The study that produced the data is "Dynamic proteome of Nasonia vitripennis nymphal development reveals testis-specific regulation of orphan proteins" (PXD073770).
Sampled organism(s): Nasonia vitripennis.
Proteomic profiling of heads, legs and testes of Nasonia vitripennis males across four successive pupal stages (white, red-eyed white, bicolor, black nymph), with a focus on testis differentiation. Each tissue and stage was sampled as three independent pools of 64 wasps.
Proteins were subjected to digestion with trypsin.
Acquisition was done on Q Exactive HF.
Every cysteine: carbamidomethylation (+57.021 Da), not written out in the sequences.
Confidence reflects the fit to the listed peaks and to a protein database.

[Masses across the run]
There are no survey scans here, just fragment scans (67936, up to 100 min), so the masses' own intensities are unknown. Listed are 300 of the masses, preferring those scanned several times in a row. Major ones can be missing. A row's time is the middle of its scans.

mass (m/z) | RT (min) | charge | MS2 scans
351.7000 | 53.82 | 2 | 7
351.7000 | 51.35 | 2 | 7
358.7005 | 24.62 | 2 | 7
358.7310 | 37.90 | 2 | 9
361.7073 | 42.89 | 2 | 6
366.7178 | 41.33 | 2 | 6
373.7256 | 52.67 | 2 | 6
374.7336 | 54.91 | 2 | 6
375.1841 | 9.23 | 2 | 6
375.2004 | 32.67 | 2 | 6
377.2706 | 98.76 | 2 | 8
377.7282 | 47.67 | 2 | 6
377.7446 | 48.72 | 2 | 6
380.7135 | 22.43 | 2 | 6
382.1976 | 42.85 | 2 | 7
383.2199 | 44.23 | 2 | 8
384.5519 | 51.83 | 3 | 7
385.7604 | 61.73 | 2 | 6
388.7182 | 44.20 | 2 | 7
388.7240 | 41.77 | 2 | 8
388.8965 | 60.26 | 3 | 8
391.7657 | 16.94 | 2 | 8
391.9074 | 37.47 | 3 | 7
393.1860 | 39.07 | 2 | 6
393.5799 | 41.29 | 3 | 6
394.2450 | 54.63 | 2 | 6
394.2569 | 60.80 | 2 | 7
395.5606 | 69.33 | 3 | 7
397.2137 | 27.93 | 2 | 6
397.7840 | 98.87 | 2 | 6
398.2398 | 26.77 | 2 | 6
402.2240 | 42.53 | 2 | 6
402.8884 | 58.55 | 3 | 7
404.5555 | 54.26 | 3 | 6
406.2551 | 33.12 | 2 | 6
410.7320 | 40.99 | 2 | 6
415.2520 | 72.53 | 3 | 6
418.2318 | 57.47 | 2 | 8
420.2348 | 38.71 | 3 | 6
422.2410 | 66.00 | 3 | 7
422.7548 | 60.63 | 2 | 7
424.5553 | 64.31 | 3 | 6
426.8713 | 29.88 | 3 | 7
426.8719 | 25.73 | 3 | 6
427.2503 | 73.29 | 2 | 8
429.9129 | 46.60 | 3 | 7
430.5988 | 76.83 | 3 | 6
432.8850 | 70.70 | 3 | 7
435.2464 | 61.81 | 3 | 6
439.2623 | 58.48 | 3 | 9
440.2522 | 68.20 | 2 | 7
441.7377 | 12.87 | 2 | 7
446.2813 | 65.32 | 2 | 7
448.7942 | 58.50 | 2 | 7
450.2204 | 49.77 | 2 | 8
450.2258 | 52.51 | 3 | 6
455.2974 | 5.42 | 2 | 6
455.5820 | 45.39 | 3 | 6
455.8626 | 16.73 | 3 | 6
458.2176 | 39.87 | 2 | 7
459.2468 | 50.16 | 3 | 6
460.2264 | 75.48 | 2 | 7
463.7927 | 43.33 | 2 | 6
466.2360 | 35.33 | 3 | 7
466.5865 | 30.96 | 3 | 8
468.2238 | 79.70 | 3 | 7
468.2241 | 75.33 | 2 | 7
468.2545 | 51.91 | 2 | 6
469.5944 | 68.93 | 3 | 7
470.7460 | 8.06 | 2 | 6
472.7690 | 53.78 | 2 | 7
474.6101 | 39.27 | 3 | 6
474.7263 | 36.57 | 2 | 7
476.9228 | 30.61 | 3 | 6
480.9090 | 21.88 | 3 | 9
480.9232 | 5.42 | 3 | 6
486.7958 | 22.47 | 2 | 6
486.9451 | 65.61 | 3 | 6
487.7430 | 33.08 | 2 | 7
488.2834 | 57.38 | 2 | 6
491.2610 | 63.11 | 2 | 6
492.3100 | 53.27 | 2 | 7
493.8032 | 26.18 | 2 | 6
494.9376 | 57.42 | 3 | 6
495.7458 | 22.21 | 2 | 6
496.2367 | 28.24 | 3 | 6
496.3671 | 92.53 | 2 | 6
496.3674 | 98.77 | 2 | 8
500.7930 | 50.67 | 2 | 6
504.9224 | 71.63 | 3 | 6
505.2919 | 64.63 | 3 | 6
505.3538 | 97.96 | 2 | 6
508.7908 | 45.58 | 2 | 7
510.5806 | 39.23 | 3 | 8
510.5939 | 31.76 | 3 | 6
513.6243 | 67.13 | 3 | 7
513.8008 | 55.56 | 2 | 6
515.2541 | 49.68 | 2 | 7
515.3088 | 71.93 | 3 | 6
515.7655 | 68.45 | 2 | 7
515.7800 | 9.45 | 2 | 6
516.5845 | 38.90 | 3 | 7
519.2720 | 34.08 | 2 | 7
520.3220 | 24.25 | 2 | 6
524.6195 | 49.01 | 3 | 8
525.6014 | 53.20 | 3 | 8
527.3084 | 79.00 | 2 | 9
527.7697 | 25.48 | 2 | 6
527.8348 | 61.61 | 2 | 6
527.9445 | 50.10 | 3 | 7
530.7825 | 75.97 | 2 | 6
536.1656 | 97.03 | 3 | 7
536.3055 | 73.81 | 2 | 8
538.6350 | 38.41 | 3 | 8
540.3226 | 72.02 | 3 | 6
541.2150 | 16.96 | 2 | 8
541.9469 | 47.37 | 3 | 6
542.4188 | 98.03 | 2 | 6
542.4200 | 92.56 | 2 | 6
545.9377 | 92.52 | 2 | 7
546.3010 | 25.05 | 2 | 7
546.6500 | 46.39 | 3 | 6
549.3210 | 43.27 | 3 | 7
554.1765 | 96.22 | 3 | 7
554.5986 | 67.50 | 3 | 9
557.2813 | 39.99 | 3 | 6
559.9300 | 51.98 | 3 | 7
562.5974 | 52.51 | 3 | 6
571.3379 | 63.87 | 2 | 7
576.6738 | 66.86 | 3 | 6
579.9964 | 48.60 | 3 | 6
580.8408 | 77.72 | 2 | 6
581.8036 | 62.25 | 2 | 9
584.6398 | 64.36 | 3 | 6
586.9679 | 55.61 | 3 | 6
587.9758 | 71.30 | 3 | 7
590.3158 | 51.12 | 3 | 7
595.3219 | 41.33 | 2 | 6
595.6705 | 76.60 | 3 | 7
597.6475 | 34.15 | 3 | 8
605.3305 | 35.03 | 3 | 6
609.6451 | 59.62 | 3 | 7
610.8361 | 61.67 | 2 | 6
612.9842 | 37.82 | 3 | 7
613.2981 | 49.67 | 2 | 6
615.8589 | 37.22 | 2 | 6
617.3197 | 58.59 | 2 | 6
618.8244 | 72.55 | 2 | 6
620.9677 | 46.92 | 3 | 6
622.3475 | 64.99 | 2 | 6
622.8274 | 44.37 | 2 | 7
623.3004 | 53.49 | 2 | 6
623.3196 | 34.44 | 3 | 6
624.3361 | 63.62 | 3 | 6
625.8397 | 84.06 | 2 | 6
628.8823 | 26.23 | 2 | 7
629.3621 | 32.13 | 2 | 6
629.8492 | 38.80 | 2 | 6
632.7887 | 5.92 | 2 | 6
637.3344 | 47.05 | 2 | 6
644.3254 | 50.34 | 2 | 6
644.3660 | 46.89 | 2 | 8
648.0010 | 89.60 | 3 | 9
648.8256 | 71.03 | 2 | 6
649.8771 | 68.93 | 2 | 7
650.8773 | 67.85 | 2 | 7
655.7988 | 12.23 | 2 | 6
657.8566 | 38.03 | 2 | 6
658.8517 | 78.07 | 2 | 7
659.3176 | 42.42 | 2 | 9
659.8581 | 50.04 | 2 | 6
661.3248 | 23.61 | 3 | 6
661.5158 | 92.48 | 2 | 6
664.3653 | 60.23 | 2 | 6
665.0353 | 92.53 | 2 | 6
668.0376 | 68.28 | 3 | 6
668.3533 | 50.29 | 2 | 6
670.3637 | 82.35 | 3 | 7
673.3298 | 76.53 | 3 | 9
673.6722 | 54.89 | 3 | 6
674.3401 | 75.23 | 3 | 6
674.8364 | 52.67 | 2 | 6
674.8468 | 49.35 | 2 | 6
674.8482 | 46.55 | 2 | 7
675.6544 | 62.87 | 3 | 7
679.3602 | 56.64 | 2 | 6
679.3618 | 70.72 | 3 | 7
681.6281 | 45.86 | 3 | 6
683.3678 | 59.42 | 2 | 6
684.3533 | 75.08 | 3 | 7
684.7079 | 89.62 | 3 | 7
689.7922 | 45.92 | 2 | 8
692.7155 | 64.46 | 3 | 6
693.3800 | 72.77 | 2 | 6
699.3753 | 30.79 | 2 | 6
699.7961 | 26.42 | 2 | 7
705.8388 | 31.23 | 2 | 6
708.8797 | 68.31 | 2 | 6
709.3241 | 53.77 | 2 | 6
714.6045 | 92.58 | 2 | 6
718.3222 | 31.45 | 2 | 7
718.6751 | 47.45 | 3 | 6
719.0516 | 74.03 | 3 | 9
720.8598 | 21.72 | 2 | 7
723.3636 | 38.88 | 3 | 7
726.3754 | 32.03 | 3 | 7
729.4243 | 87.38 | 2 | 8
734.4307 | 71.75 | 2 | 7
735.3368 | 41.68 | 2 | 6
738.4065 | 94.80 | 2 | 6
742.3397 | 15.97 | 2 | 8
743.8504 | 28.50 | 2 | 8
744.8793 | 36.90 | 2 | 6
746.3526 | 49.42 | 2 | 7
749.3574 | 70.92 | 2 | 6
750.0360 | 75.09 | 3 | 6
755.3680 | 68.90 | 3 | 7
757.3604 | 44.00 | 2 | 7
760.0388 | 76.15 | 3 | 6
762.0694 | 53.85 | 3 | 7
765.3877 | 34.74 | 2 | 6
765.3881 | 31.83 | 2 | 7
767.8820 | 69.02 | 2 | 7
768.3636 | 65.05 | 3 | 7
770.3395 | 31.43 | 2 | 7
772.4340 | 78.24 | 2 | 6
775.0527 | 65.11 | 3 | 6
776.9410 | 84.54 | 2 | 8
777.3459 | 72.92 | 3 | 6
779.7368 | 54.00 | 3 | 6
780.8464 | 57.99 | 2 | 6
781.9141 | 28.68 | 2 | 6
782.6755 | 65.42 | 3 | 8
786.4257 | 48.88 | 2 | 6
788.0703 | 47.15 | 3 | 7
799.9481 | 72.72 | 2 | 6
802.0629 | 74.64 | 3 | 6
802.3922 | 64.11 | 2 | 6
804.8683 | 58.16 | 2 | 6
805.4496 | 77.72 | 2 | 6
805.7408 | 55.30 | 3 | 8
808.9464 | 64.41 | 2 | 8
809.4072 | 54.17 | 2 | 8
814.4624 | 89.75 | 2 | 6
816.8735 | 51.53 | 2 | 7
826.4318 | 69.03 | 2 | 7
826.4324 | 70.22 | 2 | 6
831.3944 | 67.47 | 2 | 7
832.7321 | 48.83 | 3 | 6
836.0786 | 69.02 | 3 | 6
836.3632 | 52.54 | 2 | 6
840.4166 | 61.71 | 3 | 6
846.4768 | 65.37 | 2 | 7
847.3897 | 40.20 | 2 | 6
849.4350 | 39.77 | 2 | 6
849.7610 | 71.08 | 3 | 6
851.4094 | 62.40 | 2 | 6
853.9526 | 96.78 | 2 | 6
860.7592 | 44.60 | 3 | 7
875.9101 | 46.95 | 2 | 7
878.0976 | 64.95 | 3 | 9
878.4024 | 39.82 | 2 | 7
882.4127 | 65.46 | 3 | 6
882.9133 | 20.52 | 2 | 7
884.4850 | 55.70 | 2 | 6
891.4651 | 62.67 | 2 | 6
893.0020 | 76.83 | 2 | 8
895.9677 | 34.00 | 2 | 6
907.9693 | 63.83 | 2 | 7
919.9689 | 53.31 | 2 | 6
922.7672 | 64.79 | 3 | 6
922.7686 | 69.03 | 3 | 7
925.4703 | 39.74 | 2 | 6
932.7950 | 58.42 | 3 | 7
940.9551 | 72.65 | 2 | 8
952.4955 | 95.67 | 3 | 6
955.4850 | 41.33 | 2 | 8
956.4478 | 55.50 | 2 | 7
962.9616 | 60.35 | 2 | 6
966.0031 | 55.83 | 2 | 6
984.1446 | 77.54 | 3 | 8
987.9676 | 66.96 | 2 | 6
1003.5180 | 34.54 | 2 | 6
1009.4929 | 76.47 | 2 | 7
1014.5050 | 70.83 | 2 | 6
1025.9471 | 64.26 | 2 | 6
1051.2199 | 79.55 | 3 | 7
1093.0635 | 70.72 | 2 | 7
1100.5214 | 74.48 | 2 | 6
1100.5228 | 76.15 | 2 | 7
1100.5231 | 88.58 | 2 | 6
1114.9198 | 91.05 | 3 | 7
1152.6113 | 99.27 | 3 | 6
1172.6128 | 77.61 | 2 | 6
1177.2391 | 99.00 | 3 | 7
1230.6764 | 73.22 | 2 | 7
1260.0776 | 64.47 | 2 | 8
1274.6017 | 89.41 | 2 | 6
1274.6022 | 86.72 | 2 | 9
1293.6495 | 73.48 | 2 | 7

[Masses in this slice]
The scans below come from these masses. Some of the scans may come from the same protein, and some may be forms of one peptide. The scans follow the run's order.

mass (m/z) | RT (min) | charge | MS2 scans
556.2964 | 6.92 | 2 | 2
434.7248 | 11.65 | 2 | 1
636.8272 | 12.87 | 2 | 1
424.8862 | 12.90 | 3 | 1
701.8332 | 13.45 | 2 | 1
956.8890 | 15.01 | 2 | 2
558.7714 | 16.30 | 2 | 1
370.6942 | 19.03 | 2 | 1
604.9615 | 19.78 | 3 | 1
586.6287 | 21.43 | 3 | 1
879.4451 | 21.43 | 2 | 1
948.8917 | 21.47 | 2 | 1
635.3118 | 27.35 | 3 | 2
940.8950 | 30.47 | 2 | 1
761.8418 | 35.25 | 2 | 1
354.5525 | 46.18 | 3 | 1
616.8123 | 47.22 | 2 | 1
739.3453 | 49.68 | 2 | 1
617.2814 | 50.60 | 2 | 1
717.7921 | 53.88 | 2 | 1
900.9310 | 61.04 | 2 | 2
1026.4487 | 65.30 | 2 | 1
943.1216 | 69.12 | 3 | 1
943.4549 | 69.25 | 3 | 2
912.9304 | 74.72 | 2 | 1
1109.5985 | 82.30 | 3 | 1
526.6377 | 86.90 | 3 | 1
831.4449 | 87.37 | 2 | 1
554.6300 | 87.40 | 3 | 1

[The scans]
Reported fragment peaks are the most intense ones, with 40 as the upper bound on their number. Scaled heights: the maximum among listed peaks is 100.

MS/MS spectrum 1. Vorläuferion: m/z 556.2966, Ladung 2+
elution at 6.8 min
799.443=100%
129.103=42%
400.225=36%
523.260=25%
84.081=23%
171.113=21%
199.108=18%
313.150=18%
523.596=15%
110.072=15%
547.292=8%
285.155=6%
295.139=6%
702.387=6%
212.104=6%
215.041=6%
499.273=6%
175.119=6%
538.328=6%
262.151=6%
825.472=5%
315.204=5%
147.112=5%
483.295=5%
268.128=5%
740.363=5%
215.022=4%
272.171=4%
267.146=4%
Leading candidate: GGPTPSSQKPR
Estimated confidence: 0.99
Source protein: RRM domain-containing protein (100115497, A0A7M7M6K2)
Fragment ions: y1 (175.119); y2 (272.171); y6 (702.387); y7 (799.443); y7^2 (400.225); y9^2 (499.273); b3 (212.104); b4 (313.150); b4-H2O (295.139); a4 (285.155); precursor-H2O^2 (547.292); int. PT-CO (171.113); int. PT (199.108); immonium K-NH3 (84.081)

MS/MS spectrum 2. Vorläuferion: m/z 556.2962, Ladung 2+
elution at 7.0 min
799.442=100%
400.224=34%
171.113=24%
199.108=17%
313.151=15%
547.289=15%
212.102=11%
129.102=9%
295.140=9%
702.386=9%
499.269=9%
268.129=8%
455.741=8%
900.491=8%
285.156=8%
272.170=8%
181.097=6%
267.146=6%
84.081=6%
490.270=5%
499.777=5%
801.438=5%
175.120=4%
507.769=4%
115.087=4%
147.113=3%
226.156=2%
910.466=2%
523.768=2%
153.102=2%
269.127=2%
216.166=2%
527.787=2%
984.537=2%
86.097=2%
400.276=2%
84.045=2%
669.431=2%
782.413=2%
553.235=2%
The same precursor as scan 1 and at about the same time. Shared peaks include scan 1's b3, b4, y1, y2, y6, y7, y7^2 and y9^2.
Leading candidate: GGPTPSSQKPR
Estimated confidence: 0.99
Source protein: RRM domain-containing protein (100115497, A0A7M7M6K2)
Fragment ions: y1 (175.120); y2 (272.170); y6 (702.386); y7 (799.442); y7^2 (400.224); y8 (900.491); y9^2 (499.269); y10^2 (527.787); b3 (212.102); b4 (313.151); y7-NH3 (782.413); y9-H2O^2 (490.270); b4-H2O (295.140); a4 (285.156); precursor-H2O^2 (547.289); int. PT-CO (171.113); int. PT-H2O (181.097); int. PT (199.108); int. KP (226.156); immonium Q-NH3 (84.045); immonium K-NH3 (84.081)

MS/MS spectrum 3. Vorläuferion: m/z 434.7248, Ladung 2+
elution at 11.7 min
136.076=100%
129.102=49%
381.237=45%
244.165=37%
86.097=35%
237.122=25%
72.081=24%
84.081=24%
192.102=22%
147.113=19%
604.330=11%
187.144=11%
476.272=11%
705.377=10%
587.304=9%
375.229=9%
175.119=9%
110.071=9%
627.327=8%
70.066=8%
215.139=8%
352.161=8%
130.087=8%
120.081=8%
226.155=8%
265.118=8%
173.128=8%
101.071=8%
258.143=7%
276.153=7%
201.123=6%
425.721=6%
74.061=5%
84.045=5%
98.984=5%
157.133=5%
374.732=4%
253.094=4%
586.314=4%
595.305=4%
Leading candidate: YTQTVEK
Estimated confidence: 0.99
Source protein: FK506-binding protein (100116880, A0A7M7G7T9)
Fragment ions: y1 (147.113); y2 (276.153); y4 (476.272); y5 (604.330); y6 (705.377); b2 (265.118); y1-H2O (129.102); y1-NH3 (130.087); y2-H2O (258.143); y5-H2O (586.314); y5-NH3 (587.304); a2 (237.122); precursor-H2O^2 (425.721); int. TV-CO (173.128); int. TV (201.123); immonium V (72.081); immonium T (74.061); immonium E-H2O (84.045); immonium K-NH3 (84.081); immonium Q (101.071); immonium Y (136.076)

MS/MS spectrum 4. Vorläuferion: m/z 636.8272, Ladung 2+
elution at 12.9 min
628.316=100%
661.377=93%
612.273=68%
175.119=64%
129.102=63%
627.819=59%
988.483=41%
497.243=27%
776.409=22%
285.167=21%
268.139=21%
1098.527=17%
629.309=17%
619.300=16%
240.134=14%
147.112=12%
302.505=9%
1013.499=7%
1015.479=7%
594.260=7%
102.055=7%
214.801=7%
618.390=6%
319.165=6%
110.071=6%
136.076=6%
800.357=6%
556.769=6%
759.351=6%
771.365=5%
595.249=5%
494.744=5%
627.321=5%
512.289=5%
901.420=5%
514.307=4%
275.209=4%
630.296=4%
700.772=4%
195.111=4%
Leading candidate: QRPDDFPNKR
Estimated confidence: 0.99
Source protein: RRM domain-containing protein (A0A7M7QUH8)
Fragment ions: y1 (175.119); y4 (514.307); y5 (661.377); y6 (776.409); y8 (988.483); y8^2 (494.744); b2 (285.167); b4 (497.243); b5 (612.273); b6 (759.351); b9 (1098.527); b2-NH3 (268.139); b5-H2O (594.260); b5-NH3 (595.249); precursor-H2O^2 (627.819); precursor-NH3^2 (628.316)

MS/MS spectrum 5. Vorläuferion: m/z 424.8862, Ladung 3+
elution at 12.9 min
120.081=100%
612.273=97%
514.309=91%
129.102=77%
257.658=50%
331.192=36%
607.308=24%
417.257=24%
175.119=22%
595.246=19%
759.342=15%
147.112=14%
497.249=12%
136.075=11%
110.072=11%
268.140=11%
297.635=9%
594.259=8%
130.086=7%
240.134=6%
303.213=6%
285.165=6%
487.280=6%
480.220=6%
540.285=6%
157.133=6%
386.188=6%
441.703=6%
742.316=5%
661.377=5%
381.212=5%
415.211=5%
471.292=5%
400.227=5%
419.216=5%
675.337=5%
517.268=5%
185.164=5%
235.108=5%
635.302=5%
Same neutral mass as scan 4, at another charge and at about the same time. Recurring here: that scan's b2, b4, b5, b6, y1, y4 and y5.
Leading candidate: QRPDDFPNKR
Estimated confidence: 0.99
Source protein: RRM domain-containing protein (A0A7M7QUH8)
Fragment ions: y1 (175.119); y2 (303.213); y3 (417.257); y4 (514.309); y4^2 (257.658); y5 (661.377); y5^2 (331.192); b2 (285.165); b4 (497.249); b5 (612.273); b6 (759.342); y3-NH3 (400.227); b2-NH3 (268.140); b4-NH3 (480.220); b5-H2O (594.259); b5-NH3 (595.246); b5-H2O^2 (297.635); b6-NH3 (742.316); immonium F (120.081)

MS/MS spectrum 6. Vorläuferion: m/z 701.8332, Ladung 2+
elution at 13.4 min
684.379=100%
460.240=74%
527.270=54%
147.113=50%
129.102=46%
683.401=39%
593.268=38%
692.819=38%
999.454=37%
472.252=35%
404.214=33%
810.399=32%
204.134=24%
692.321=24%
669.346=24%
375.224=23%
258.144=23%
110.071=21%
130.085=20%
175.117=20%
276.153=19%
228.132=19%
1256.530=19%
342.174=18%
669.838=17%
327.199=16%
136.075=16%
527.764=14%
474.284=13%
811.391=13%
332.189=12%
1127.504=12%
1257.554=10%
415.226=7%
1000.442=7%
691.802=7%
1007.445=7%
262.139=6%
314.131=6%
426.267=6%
Leading candidate: YADSRPPPDGAEK
Estimated confidence: 0.90
Source protein: RRM domain-containing protein (100115497, A0A7M7M6K2)
Fragment ions: y1 (147.113); y2 (276.153); y4 (404.214); y8 (810.399); y10^2 (527.270); b5 (593.268); b9 (999.454); b11 (1127.504); y1-H2O (129.102); y1-NH3 (130.085); y2-H2O (258.144); immonium Y (136.075)

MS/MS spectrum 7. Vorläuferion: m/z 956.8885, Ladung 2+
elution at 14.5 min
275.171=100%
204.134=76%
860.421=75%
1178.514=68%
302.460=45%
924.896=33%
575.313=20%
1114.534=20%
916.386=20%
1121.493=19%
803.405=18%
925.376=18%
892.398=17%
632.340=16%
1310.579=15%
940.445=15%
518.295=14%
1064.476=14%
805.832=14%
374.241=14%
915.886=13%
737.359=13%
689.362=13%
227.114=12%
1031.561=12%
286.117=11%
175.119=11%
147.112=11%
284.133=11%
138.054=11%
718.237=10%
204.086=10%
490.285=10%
Leading candidate: GGGMGGGNM(+15.99)GGGM(+15.99)GGGGGGGSVAGK
Estimated confidence: 0.65
Close rivals: GGGM(+15.99)GGGNMGGGM(+15.99)GGGGGGGSVAGK (0.30)
Positional isomers that this scan does not fully resolve.
Source protein: RRM domain-containing protein (A0A7M7QUH8)
Fragment ions (top candidate): y1 (147.112); y2 (204.134); y3 (275.171); y4 (374.241); y6 (518.295); y7 (575.313); y8 (632.340); y9 (689.362); y11 (803.405); y12 (860.421); y14 (1064.476); y15 (1121.493); y16 (1178.514); y21^2 (805.832); b9-NH3 (718.237)

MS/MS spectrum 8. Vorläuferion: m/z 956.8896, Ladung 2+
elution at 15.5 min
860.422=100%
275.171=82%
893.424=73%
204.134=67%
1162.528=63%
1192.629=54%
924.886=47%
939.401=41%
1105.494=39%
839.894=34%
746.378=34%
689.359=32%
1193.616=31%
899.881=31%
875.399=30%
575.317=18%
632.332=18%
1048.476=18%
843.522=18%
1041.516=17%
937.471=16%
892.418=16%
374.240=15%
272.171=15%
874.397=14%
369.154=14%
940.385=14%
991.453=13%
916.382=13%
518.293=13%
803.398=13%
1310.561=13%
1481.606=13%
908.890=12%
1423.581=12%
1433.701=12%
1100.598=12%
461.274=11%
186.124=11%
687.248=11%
Leading candidate: GGGM(+15.99)GGGNM(+15.99)GGGMGGGGGGGSVAGK
Estimated confidence: 0.99
Source protein: RRM domain-containing protein (A0A7M7QUH8)
Fragment ions: y2 (204.134); y3 (275.171); y4 (374.240); y5 (461.274); y6 (518.293); y7 (575.317); y8 (632.332); y9 (689.359); y10 (746.378); y11 (803.398); y12 (860.422); y13 (991.453); y14 (1048.476); y15 (1105.494); y16 (1162.528); y18 (1423.581); y23^2 (899.881); y2-H2O (186.124); b6-CH4SO (369.154); b9-CH4SO (687.248); precursor-CH4SO^2 (924.886)

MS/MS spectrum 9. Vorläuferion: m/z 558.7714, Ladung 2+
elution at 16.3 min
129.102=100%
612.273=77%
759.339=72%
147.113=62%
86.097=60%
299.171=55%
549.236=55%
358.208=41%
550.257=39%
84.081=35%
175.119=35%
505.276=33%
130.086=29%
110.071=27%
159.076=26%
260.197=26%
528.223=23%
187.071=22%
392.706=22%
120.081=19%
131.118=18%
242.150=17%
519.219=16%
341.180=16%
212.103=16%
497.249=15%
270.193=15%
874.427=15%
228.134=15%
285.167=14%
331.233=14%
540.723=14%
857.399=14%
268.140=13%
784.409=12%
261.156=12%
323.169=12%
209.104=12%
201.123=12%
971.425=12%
Relative to scan 5, this peptide measures about 156.11 Da lighter. The peaks in common include scan 5's b2, b4, b5 and b6. Shifted by that mass: that scan's y3 to 261.156 (y2 here), y4 to 358.208 (y3 here), y5 to 505.276 (y4 here).
Leading candidate: QRPDDFPNK
Estimated confidence: 0.90
Source protein: RRM domain-containing protein (A0A7M7QUH8)
Fragment ions: y1 (147.113); y2 (261.156); y3 (358.208); y4 (505.276); b2 (285.167); b4 (497.249); b5 (612.273); b6 (759.339); y1-H2O (129.102); y1-NH3 (130.086); y3-NH3 (341.180); b2-NH3 (268.140); precursor-NH3^2 (550.257); immonium K-NH3 (84.081); immonium F (120.081)

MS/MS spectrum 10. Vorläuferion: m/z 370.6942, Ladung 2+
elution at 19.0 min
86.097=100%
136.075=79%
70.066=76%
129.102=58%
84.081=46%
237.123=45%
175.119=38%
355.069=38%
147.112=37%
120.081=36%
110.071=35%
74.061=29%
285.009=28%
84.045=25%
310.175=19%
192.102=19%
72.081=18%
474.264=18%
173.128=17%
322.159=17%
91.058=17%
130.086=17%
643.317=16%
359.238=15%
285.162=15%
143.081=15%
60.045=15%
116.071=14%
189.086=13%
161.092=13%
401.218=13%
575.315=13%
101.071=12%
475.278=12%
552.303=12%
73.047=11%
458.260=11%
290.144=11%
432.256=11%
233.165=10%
Leading candidate: unidentified

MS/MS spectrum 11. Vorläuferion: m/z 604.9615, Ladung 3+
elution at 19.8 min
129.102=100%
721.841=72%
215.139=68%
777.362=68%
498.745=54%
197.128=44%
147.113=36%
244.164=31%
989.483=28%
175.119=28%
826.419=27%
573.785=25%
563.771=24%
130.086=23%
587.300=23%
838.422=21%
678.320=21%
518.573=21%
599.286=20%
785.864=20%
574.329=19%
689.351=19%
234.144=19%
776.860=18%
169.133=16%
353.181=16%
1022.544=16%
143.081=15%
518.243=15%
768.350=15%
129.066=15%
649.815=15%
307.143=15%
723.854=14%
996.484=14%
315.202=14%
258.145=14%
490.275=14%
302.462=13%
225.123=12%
Leading candidate: EIQSGTAHYHDQSALR
Estimated confidence: 0.99
Source protein: von Willebrand factor A domain-containing protein 8 (A0A7M7PXJ4)
Fragment ions: y1 (175.119); y5 (574.329); y6 (689.351); y7 (826.419); y8 (989.483); y9^2 (563.771); y10^2 (599.286); y11^2 (649.815); y12^2 (678.320); y13^2 (721.841); y14^2 (785.864); y14-H2O^2 (776.860); y14-NH3^2 (777.362); b2-H2O (225.123); b3-H2O (353.181); a2 (215.139)

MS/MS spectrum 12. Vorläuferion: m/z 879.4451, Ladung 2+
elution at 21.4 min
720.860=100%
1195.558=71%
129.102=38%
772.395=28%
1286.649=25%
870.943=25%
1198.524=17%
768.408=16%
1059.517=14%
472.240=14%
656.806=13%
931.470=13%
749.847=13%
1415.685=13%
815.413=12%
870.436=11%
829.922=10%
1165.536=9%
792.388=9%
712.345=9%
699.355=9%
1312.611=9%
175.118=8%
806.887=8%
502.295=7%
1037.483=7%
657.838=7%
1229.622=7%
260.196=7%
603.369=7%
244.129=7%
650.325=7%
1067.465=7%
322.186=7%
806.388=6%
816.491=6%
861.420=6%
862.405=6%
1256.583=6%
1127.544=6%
Leading candidate: VDKEGGIQYHENQIK
Estimated confidence: 0.99
Source protein: Malate dehydrogenase (A0A7M7TEE0)
Fragment ions: y2 (260.196); y4 (502.295); y7 (931.470); y8 (1059.517); y10 (1229.622); y11 (1286.649); y12 (1415.685); y13^2 (772.395); b4 (472.240); b10 (1127.544); b11 (1256.583); b13^2 (749.847); b14^2 (806.388); y1-H2O (129.102); precursor-H2O^2 (870.436); b14^2 13C (806.887)

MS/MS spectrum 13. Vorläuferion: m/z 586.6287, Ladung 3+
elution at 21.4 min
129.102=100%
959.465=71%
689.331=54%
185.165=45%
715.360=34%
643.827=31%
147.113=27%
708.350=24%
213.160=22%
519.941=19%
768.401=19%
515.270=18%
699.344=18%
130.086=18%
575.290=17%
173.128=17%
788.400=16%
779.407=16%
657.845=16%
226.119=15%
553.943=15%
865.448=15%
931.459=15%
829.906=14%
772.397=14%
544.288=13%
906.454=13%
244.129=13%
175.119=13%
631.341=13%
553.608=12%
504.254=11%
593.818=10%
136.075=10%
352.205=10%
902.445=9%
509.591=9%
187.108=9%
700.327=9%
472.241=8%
The same neutral mass as scan 12, in a different charge state and at about the same time. Shared peaks include that scan's b4, y7 and y13^2.
Leading candidate: VDKEGGIQYHENQIK
Estimated confidence: 0.90
Source protein: Malate dehydrogenase (A0A7M7TEE0)
Fragment ions: y1 (147.113); y5 (631.341); y6 (768.401); y7 (931.459); y11^2 (643.827); y12^2 (708.350); y13^2 (772.397); y13^3 (515.270); y14^2 (829.906); y14^3 (553.608); b4 (472.241); y1-H2O (129.102); y1-NH3 (130.086); y12-H2O^2 (699.344); a2 (187.108); immonium Y (136.075); y14^3 13C (553.943)

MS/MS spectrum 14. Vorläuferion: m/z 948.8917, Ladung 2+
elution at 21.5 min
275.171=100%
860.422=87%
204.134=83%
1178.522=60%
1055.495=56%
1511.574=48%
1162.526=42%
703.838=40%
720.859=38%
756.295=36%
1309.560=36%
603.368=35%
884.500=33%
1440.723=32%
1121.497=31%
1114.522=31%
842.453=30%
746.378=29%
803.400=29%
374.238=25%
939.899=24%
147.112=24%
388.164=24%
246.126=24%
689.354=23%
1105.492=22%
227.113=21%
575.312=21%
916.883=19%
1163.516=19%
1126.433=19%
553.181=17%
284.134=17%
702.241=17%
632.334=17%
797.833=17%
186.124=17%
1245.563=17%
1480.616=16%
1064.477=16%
Against scan 8, the neutral mass is about 16.00 Da lighter. Recurring here: scan 8's y3, y4, y7, y8, y9, y10, y11 and y12.
Leading candidate: GGGMGGGNMGGGM(+15.99)GGGGGGGSVAGK
Estimated confidence: 0.99
Source protein: RRM domain-containing protein (A0A7M7QUH8)
Fragment ions: y1 (147.112); y2 (204.134); y3 (275.171); y4 (374.238); y7 (575.312); y8 (632.334); y9 (689.354); y10 (746.378); y11 (803.400); y12 (860.422); y14 (1064.477); y15 (1121.497); y16 (1178.522); y17 (1309.560); y19 (1480.616); y21^2 (797.833); y2-H2O (186.124); y16-CH4SO (1114.522); y17-CH4SO (1245.563); precursor-CH4SO^2 (916.883)

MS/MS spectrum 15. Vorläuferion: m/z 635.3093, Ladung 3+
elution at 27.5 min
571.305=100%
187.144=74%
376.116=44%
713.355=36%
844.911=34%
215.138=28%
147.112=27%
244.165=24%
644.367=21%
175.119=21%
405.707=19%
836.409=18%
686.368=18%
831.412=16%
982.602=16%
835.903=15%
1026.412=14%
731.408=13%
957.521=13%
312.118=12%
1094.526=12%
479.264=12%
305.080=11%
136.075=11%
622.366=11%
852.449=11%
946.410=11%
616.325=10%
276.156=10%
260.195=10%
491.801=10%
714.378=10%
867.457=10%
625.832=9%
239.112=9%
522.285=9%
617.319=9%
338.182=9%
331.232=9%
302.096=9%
Leading candidate: NQPREPISDGPPASDAPR
Estimated confidence: 0.60
Close rivals: other (0.40)
Source protein: RRM domain-containing protein (100115497, A0A7M7M6K2), if the peptide is right
Fragment ions: y1 (175.119); y7 (713.355); y8^2 (405.707); y16^2 (831.412); b10 (1094.526)

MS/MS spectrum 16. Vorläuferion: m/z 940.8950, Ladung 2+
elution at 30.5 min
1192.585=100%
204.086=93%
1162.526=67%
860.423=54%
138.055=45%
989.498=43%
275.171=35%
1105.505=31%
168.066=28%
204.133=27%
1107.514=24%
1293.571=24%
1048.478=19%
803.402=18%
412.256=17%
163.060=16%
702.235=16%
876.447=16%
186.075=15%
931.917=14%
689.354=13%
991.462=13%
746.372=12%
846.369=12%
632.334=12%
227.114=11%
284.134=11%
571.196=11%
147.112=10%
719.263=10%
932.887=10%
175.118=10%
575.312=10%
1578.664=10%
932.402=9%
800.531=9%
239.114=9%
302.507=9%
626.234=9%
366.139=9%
Against scan 14, this peptide measures about 15.99 Da lighter. Shared peaks include scan 14's y2, y3, y7, y8, y9, y10, y11 and y12. Shifted by that mass: scan 14's y14 to 1048.478, y15 to 1105.505, y16 to 1162.526, y17 to 1293.571.
Leading candidate: GGGMGGGNMGGGMGGGGGGGSVAGK
Estimated confidence: 0.99
Source protein: RRM domain-containing protein (A0A7M7QUH8)
Fragment ions: y1 (147.112); y2 (204.133); y3 (275.171); y7 (575.312); y8 (632.334); y9 (689.354); y10 (746.372); y11 (803.402); y12 (860.423); y13 (991.462); y14 (1048.478); y15 (1105.505); y16 (1162.526); y17 (1293.571); y21 (1578.664); b9 (719.263); y22-H2O^2 (846.369); b8-NH3 (571.196); b9-NH3 (702.235)

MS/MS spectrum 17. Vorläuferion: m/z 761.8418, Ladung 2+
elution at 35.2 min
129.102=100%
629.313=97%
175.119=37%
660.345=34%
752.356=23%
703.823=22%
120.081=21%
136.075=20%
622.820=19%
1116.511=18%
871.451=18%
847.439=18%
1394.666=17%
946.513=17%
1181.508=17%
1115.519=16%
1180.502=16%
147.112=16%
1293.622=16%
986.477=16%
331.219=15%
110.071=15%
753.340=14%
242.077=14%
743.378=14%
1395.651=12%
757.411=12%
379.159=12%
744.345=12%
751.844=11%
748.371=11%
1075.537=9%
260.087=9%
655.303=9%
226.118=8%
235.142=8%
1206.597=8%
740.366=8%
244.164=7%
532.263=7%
Leading candidate: DSGFEDNKPGNWR picked at isotope +1
Estimated confidence: 0.99
Source protein: RRM domain-containing protein (100115497, A0A7M7M6K2)
Fragment ions: y1 (175.119); y4 (532.263); y5 (629.313); y6 (757.411); y7 (871.451); y8 (986.477); y9 (1115.519); y12^2 (703.823); b3 (260.087); b3-H2O (242.077); immonium F (120.081)

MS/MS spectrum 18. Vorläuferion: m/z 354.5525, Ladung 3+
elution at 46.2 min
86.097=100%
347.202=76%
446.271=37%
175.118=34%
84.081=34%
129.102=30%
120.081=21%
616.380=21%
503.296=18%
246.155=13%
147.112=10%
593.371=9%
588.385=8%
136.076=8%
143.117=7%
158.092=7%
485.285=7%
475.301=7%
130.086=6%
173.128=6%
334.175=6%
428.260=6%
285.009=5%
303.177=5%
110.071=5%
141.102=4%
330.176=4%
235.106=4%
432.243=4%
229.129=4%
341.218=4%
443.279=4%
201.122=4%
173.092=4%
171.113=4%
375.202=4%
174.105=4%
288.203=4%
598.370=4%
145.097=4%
Leading candidate: KFGIGLVTAR
Estimated confidence: 0.99
Source protein: Malate dehydrogenase (A0A7M7TEE0)
Fragment ions: y1 (175.118); y2 (246.155); y3 (347.202); y3^2 (174.105); b4 (446.271); b5 (503.296); b6 (616.380); y1-NH3 (158.092); y2-NH3 (229.129); y3-NH3 (330.176); b4-H2O (428.260); b5-H2O (485.285); b6-H2O (598.370); a5 (475.301); a6 (588.385); int. GI-CO (143.117); int. TA-CO (145.097); int. GI (171.113); int. TA (173.092); int. VT-CO (173.128); int. VT (201.122); int. GIGL (341.218); int. FGIG (375.202); immonium K-NH3 (84.081); immonium L/I (86.097); immonium F (120.081)

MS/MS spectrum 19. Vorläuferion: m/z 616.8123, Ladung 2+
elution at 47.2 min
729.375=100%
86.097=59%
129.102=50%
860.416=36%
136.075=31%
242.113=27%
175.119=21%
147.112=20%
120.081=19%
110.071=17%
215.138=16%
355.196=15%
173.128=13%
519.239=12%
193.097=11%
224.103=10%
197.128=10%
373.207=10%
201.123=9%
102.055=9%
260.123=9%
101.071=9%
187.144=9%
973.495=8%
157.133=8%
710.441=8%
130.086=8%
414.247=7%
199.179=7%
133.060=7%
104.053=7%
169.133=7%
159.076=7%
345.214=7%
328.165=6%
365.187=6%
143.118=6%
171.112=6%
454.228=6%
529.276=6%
Leading candidate: ASTLMPLGGEEK
Estimated confidence: 0.99
Source protein: Malate dehydrogenase (A0A7M7TEE0)
Fragment ions: y1 (147.112); y5 (519.239); y7 (729.375); y7^2 (365.187); y8 (860.416); y9 (973.495); b2 (159.076); b3 (260.123); b4 (373.207); y1-H2O (129.102); y1-NH3 (130.086); b3-H2O (242.113); b4-H2O (355.196); a4 (345.214); int. LG-CO (143.118); int. LG (171.112); int. TL-CO (187.144); int. TL-H2O (197.128); int. TL (215.138); int. PLGGE (454.228); immonium L/I (86.097); immonium E (102.055); immonium M (104.053)

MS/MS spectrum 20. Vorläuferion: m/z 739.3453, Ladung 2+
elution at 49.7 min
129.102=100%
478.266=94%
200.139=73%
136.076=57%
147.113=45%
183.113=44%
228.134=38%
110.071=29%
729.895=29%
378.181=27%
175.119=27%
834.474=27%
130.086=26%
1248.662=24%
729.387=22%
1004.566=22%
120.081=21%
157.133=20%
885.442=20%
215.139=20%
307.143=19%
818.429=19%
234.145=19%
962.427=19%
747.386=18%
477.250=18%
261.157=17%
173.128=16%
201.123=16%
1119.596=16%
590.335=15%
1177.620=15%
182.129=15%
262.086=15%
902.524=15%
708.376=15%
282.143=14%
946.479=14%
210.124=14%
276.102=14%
Leading candidate: none found
A peptide near this m/z would explain some peaks: QVASSTAQLLVACK/2 at m/z 738.40, with y1 (147.113); b2 (228.134); y2 (307.143); y3 (378.181); y4 (477.250); y5 (590.335); y11 (1177.620); y12 (1248.662)

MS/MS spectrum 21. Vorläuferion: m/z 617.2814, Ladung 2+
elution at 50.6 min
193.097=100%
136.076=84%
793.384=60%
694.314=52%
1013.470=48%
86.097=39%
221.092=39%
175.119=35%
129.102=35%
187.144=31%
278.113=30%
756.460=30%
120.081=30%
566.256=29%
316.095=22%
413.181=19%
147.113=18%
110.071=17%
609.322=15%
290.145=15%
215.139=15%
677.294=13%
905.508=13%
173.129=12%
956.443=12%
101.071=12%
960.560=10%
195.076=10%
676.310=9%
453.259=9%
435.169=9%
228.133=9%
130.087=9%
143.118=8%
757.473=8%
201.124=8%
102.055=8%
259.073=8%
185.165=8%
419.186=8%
Leading candidate: GYGYVQFEDR
Estimated confidence: 0.99
Source protein: RRM domain-containing protein (100115497, A0A7M7M6K2)
Fragment ions: y1 (175.119); y2 (290.145); y3 (419.186); y4 (566.256); y5 (694.314); y6 (793.384); y7 (956.443); y8 (1013.470); b2 (221.092); b3 (278.113); y5-H2O (676.310); y5-NH3 (677.294); a2 (193.097); int. VQ (228.133); immonium Q (101.071); immonium E (102.055); immonium F (120.081); immonium Y (136.076)

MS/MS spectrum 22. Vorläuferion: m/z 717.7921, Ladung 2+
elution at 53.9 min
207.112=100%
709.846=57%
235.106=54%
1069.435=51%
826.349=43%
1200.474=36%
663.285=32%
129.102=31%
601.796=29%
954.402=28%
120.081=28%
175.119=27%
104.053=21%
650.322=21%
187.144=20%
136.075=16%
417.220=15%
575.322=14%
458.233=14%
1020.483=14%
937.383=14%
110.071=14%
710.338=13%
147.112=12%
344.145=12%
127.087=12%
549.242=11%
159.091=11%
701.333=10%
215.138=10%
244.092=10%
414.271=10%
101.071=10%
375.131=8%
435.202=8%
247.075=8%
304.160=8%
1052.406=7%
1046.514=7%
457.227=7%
Leading candidate: SFMDQYNNMER
Estimated confidence: 0.99
Source protein: RRM domain-containing protein (A0A7M7QUH8)
Fragment ions: y1 (175.119); y2 (304.160); y3 (435.202); y4 (549.242); y5 (663.285); y6 (826.349); y7 (954.402); y8 (1069.435); y9 (1200.474); b2 (235.106); y7-NH3 (937.383); y8-NH3 (1052.406); a2 (207.112); int. DQ (244.092); int. MD (247.075); int. MDQ (375.131); immonium Q (101.071); immonium M (104.053); immonium F (120.081); immonium Y (136.075)

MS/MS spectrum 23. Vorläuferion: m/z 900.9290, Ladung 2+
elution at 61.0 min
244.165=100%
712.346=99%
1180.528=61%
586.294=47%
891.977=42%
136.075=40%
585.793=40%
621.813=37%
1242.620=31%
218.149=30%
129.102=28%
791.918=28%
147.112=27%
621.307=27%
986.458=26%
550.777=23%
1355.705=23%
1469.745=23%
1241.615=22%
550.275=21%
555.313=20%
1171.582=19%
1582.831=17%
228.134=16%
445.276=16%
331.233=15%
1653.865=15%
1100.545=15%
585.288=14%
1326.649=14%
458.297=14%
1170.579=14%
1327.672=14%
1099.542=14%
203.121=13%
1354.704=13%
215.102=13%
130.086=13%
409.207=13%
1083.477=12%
Leading candidate: DVYPPVDAGNSMPVDPK
Estimated confidence: 0.90
Source protein: RRM domain-containing protein (A0A7M7QUH8)
Fragment ions: y1 (147.112); y2 (244.165); y5 (555.313); y14^2 (712.346); b2 (215.102); y1-H2O (129.102); y1-NH3 (130.086); int. PPVD (409.207); immonium Y (136.075)

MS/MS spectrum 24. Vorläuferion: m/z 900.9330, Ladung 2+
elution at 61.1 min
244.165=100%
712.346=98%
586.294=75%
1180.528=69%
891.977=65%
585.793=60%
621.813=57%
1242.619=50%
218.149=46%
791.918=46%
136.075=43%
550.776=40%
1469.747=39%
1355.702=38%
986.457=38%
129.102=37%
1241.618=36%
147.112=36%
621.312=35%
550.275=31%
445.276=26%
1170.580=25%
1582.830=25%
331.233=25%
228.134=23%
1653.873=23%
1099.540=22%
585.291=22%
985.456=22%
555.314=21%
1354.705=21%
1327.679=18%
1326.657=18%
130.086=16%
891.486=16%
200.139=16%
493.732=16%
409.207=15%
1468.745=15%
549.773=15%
The same precursor as scan 23 and at about the same time. Recurring here: scan 23's y1, y2, y5 and y14^2.
Leading candidate: DVYPPVDAGNSMPVDPK
Estimated confidence: 0.90
Source protein: RRM domain-containing protein (A0A7M7QUH8)
Fragment ions: y1 (147.112); y2 (244.165); y5 (555.314); y14^2 (712.346); y1-H2O (129.102); y1-NH3 (130.086); int. PPVD (409.207); immonium Y (136.075)

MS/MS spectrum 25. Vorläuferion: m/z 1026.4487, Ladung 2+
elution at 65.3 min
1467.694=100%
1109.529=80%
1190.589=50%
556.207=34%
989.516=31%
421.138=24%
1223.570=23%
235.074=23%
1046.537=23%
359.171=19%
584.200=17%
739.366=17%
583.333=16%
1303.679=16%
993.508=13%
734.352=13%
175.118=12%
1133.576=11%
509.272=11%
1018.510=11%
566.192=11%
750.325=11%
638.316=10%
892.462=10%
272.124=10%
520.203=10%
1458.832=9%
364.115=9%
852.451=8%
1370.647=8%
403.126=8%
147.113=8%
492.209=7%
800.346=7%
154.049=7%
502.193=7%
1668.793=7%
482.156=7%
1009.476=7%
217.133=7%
Leading candidate: unassigned
A peptide near this m/z would explain some peaks: SM(+15.99)EGYPFNPCLTEAQYK/2 at m/z 1025.95, with y1 (147.113); b2 (235.074); b3 (364.115); b4 (421.138); y4 (509.272); b5 (584.200); y5 (638.316); y6 (739.366); y7 (852.451); y9 (1109.529); y10 (1223.570); y11 (1370.647); y12 (1467.694)

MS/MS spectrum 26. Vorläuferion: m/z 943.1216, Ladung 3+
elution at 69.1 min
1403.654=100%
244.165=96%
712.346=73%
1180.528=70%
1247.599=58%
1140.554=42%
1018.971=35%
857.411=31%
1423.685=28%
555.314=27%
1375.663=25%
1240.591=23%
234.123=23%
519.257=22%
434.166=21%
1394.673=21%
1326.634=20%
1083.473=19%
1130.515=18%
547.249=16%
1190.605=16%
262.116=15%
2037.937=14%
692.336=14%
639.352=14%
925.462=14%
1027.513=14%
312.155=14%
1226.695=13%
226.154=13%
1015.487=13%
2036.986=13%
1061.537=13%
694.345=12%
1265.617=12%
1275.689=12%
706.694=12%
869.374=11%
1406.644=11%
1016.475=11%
Leading candidate: NFDGLPPERDVYPPVDAGNSMPVDPK picked at isotope +1
Estimated confidence: 0.90
Source protein: RRM domain-containing protein (A0A7M7QUH8)
Fragment ions: y2 (244.165); y5 (555.314); y10 (1015.487); y11 (1130.515); y13 (1326.634); y14 (1423.685); y14^2 (712.346); y21^2 (1140.554); b2 (262.116); b4 (434.166); b5 (547.249); b11 (1240.591); b12 (1403.654); y2-H2O (226.154); b19-NH3^2 (1018.971); a2 (234.123); a5 (519.257); a12 (1375.663); int. PVD (312.155)

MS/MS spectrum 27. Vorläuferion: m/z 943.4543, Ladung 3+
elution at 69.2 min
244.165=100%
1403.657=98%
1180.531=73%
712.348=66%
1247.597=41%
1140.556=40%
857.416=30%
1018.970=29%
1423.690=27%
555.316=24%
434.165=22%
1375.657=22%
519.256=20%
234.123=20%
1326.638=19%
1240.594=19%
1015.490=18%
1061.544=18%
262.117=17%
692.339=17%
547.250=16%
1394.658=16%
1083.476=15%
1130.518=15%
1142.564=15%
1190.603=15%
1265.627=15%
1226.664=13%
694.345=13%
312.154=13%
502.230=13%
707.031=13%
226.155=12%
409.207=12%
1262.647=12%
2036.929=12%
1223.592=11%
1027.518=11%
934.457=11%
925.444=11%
Leading candidate: NFDGLPPERDVYPPVDAGNSMPVDPK picked at isotope +2
Estimated confidence: 0.90
Source protein: RRM domain-containing protein (A0A7M7QUH8)
Fragment ions: y2 (244.165); y5 (555.316); y10 (1015.490); y11 (1130.518); y13 (1326.638); y14 (1423.690); y14^2 (712.348); y21^2 (1140.556); b2 (262.117); b4 (434.165); b5 (547.250); b11 (1240.594); b12 (1403.657); y2-H2O (226.155); b19-NH3 (2036.929); b19-NH3^2 (1018.970); a2 (234.123); a5 (519.256); a12 (1375.657); int. PVD (312.154); int. PPVD (409.207)

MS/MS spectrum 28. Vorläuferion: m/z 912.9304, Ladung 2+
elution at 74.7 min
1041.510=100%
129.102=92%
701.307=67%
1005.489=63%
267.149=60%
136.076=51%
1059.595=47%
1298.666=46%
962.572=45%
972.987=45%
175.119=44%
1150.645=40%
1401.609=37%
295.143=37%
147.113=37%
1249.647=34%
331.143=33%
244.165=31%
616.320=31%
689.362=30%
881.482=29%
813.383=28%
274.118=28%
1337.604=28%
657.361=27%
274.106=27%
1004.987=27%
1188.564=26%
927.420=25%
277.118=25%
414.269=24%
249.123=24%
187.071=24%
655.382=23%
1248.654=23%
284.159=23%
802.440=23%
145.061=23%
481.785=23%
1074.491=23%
Leading candidate: SWFTNFPNDVGQQQR picked at isotope +1
Estimated confidence: 0.85
Close rivals: other (0.15)
Source protein: folate gamma-glutamyl hydrolase (A0A7M7QVJ1)
Fragment ions: y1 (175.119); y5 (616.320); y9 (1041.510); y10 (1188.564); b2 (274.118); y7-NH3 (813.383); y8-NH3 (927.420)

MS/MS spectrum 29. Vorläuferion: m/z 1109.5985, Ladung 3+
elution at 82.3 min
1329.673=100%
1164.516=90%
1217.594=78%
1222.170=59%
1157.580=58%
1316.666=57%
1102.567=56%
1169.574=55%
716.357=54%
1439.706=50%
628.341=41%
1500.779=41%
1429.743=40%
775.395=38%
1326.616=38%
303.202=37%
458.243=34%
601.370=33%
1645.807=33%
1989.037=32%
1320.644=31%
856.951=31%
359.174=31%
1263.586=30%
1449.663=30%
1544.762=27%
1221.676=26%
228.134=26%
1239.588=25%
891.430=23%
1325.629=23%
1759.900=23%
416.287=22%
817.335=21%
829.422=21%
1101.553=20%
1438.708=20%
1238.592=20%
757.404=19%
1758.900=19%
Leading candidate: LTDATAKPQIVNNFQAIALVDGCNGLGQIVGK picked at isotope +1
Estimated confidence: 0.90
Source protein: Malate dehydrogenase (A0A7M7TEE0)
Fragment ions: y3 (303.202); y4 (416.287); y6 (601.370); y11 (1102.567); y12 (1217.594); y13 (1316.666); y14 (1429.743); y15 (1500.779); b14^2 (757.404); b16^2 (856.951); int. GLG (228.134)

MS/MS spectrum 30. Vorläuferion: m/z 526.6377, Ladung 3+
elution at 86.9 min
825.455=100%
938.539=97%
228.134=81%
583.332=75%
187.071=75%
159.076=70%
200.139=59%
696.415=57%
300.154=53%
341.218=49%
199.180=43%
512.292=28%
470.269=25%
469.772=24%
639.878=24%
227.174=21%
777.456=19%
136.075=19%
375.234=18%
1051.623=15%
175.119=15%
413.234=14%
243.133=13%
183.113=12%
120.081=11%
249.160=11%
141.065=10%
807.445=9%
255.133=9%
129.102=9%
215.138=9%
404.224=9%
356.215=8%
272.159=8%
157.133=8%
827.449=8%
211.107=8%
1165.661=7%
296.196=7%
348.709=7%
Leading candidate: DALLNIIELAHSLR
Estimated confidence: 0.99
Source protein: von Willebrand factor A domain-containing protein 8 (A0A7M7PXJ4)
Fragment ions: y1 (175.119); y3 (375.234); y4 (512.292); y5 (583.332); y6 (696.415); y6^2 (348.709); y7 (825.455); y8 (938.539); y8^2 (469.772); y9 (1051.623); y10 (1165.661); y11^2 (639.878); b2 (187.071); b3 (300.154); b4 (413.234); y7-H2O (807.445); y7-H2O^2 (404.224); a2 (159.076); a3 (272.159); int. LL-CO (199.180); int. LN-CO (200.139); int. IE-CO (215.138); int. LL (227.174); int. LN (228.134); int. IE (243.133); int. LLN (341.218); int. IIE (356.215)

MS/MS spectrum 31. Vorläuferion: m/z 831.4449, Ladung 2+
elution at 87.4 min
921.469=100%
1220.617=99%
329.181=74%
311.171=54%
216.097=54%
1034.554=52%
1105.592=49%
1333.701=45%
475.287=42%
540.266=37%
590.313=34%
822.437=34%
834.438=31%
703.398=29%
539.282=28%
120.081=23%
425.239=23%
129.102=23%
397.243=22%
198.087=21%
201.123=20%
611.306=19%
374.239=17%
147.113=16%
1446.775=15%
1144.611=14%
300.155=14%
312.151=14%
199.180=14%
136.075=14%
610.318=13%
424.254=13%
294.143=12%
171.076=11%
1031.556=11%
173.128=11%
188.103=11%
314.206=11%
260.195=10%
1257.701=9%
Leading candidate: QSLIDALSMIDTNLK
Estimated confidence: 0.99
Source protein: RRM domain-containing protein (100115497, A0A7M7M6K2)
Fragment ions: y1 (147.113); y2 (260.195); y3 (374.239); y4 (475.287); y5 (590.313); y6 (703.398); y7 (834.438); y8 (921.469); y9 (1034.554); y10 (1105.592); y11 (1220.617); y12 (1333.701); y13 (1446.775); b2 (216.097); b3 (329.181); y1-H2O (129.102); b2-H2O (198.087); b3-H2O (311.171); b4-H2O (424.254); b4-NH3 (425.239); b5-H2O (539.282); b5-NH3 (540.266); b6-H2O (610.318); b6-NH3 (611.306); a2 (188.103); precursor-H2O^2 (822.437); int. SL-CO (173.128); int. SL (201.123); int. IDA (300.155); int. SLI (314.206)

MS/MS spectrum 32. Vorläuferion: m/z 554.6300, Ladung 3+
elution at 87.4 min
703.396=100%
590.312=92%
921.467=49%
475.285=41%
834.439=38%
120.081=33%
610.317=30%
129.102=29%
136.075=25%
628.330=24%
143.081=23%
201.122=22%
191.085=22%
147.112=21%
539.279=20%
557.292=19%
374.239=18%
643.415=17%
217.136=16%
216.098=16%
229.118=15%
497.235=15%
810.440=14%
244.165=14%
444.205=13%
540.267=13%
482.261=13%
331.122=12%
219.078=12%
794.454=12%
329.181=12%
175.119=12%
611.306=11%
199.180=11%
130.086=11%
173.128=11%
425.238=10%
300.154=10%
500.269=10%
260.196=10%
Same neutral mass as scan 31, at another charge and at about the same time. Recurring here: scan 31's y1, y2, y3, y4, y5, y6, y7 and y8.
Leading candidate: QSLIDALSMIDTNLK
Estimated confidence: 0.99
Source protein: RRM domain-containing protein (100115497, A0A7M7M6K2)
Fragment ions: y1 (147.112); y2 (260.196); y3 (374.239); y4 (475.285); y5 (590.312); y6 (703.396); y7 (834.439); y8 (921.467); b2 (216.098); b3 (329.181); b5 (557.292); b6 (628.330); y1-H2O (129.102); y1-NH3 (130.086); b4-NH3 (425.238); b5-H2O (539.279); b5-NH3 (540.267); b6-H2O (610.317); b6-NH3 (611.306); b8-H2O (810.440); int. SL-CO (173.128); int. SM-CO (191.085); int. SL (201.122); int. SM (219.078); int. ID (229.118); int. IDA (300.154); int. DTN (331.122); int. IDTN (444.205)

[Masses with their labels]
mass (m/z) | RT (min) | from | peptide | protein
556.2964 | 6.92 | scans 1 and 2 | GGPTPSSQKPR | RRM domain-containing protein (A0A7M7M6K2)
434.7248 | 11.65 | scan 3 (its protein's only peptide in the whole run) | YTQTVEK | FK506-binding protein (A0A7M7G7T9) (rests on one peptide)
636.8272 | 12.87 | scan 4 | QRPDDFPNKR | RRM domain-containing protein (A0A7M7QUH8)
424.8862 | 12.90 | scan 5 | QRPDDFPNKR | RRM domain-containing protein (A0A7M7QUH8)
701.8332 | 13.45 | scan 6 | YADSRPPPDGAEK | RRM domain-containing protein (A0A7M7M6K2)
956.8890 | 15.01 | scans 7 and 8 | GGGM(+15.99)GGGNM(+15.99)GGGMGGGGGGGSVAGK | RRM domain-containing protein (A0A7M7QUH8)
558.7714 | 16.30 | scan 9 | QRPDDFPNK | RRM domain-containing protein (A0A7M7QUH8)
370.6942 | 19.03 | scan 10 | not assigned | -
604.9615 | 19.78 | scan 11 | EIQSGTAHYHDQSALR | von Willebrand factor A domain-containing protein 8 (A0A7M7PXJ4)
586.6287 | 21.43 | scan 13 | VDKEGGIQYHENQIK | Malate dehydrogenase (A0A7M7TEE0)
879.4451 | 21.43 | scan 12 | VDKEGGIQYHENQIK | Malate dehydrogenase (A0A7M7TEE0)
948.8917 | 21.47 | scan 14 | GGGMGGGNMGGGM(+15.99)GGGGGGGSVAGK | RRM domain-containing protein (A0A7M7QUH8)
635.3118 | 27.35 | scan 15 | NQPREPISDGPPASDAPR (uncertain) | RRM domain-containing protein (A0A7M7M6K2), if the peptide is right
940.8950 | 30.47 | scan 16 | GGGMGGGNMGGGMGGGGGGGSVAGK | RRM domain-containing protein (A0A7M7QUH8)
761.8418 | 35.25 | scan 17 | DSGFEDNKPGNWR picked at isotope +1 | RRM domain-containing protein (A0A7M7M6K2)
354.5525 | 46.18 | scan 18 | KFGIGLVTAR | Malate dehydrogenase (A0A7M7TEE0)
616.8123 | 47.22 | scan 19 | ASTLMPLGGEEK | Malate dehydrogenase (A0A7M7TEE0)
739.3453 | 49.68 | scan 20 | not assigned | -
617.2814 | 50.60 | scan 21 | GYGYVQFEDR | RRM domain-containing protein (A0A7M7M6K2)
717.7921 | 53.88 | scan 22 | SFMDQYNNMER | RRM domain-containing protein (A0A7M7QUH8)
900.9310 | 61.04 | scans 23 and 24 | DVYPPVDAGNSMPVDPK | RRM domain-containing protein (A0A7M7QUH8)
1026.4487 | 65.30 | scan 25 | not assigned | -
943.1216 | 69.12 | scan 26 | NFDGLPPERDVYPPVDAGNSMPVDPK picked at isotope +1 | RRM domain-containing protein (A0A7M7QUH8)
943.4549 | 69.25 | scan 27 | NFDGLPPERDVYPPVDAGNSMPVDPK picked at isotope +2 | RRM domain-containing protein (A0A7M7QUH8)
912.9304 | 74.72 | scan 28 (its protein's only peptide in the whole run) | SWFTNFPNDVGQQQR picked at isotope +1 | folate gamma-glutamyl hydrolase (A0A7M7QVJ1) (rests on one peptide)
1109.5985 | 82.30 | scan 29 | LTDATAKPQIVNNFQAIALVDGCNGLGQIVGK picked at isotope +1 | Malate dehydrogenase (A0A7M7TEE0)
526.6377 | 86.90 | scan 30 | DALLNIIELAHSLR | von Willebrand factor A domain-containing protein 8 (A0A7M7PXJ4)
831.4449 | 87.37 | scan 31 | QSLIDALSMIDTNLK | RRM domain-containing protein (A0A7M7M6K2)
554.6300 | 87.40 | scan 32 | QSLIDALSMIDTNLK | RRM domain-containing protein (A0A7M7M6K2)

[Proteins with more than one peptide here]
- Scans 1, 2, 6, 17, 21, 31 and 32: 5 peptides of RRM domain-containing protein (100115497, A0A7M7M6K2). These scans cover residues 121-145, 217-229 and 488-511 of its 555 residues. Scan 15 may belong here too.
- Scans 4, 5, 7, 8, 9, 14, 16, 22, 23, 24, 26 and 27: 6 peptides of RRM domain-containing protein (A0A7M7QUH8). These scans cover residues 525-586 and 634-643 of its 646 residues.
- Scans 11 and 30: 2 peptides of von Willebrand factor A domain-containing protein 8 (A0A7M7PXJ4). These scans cover residues 135-150 and 614-627 of its 1849 residues.
- Scans 12, 13, 18, 19 and 29: 4 peptides of Malate dehydrogenase (A0A7M7TEE0). These scans cover residues 116-147, 159-168, 273-284 and 377-391 of its 412 residues.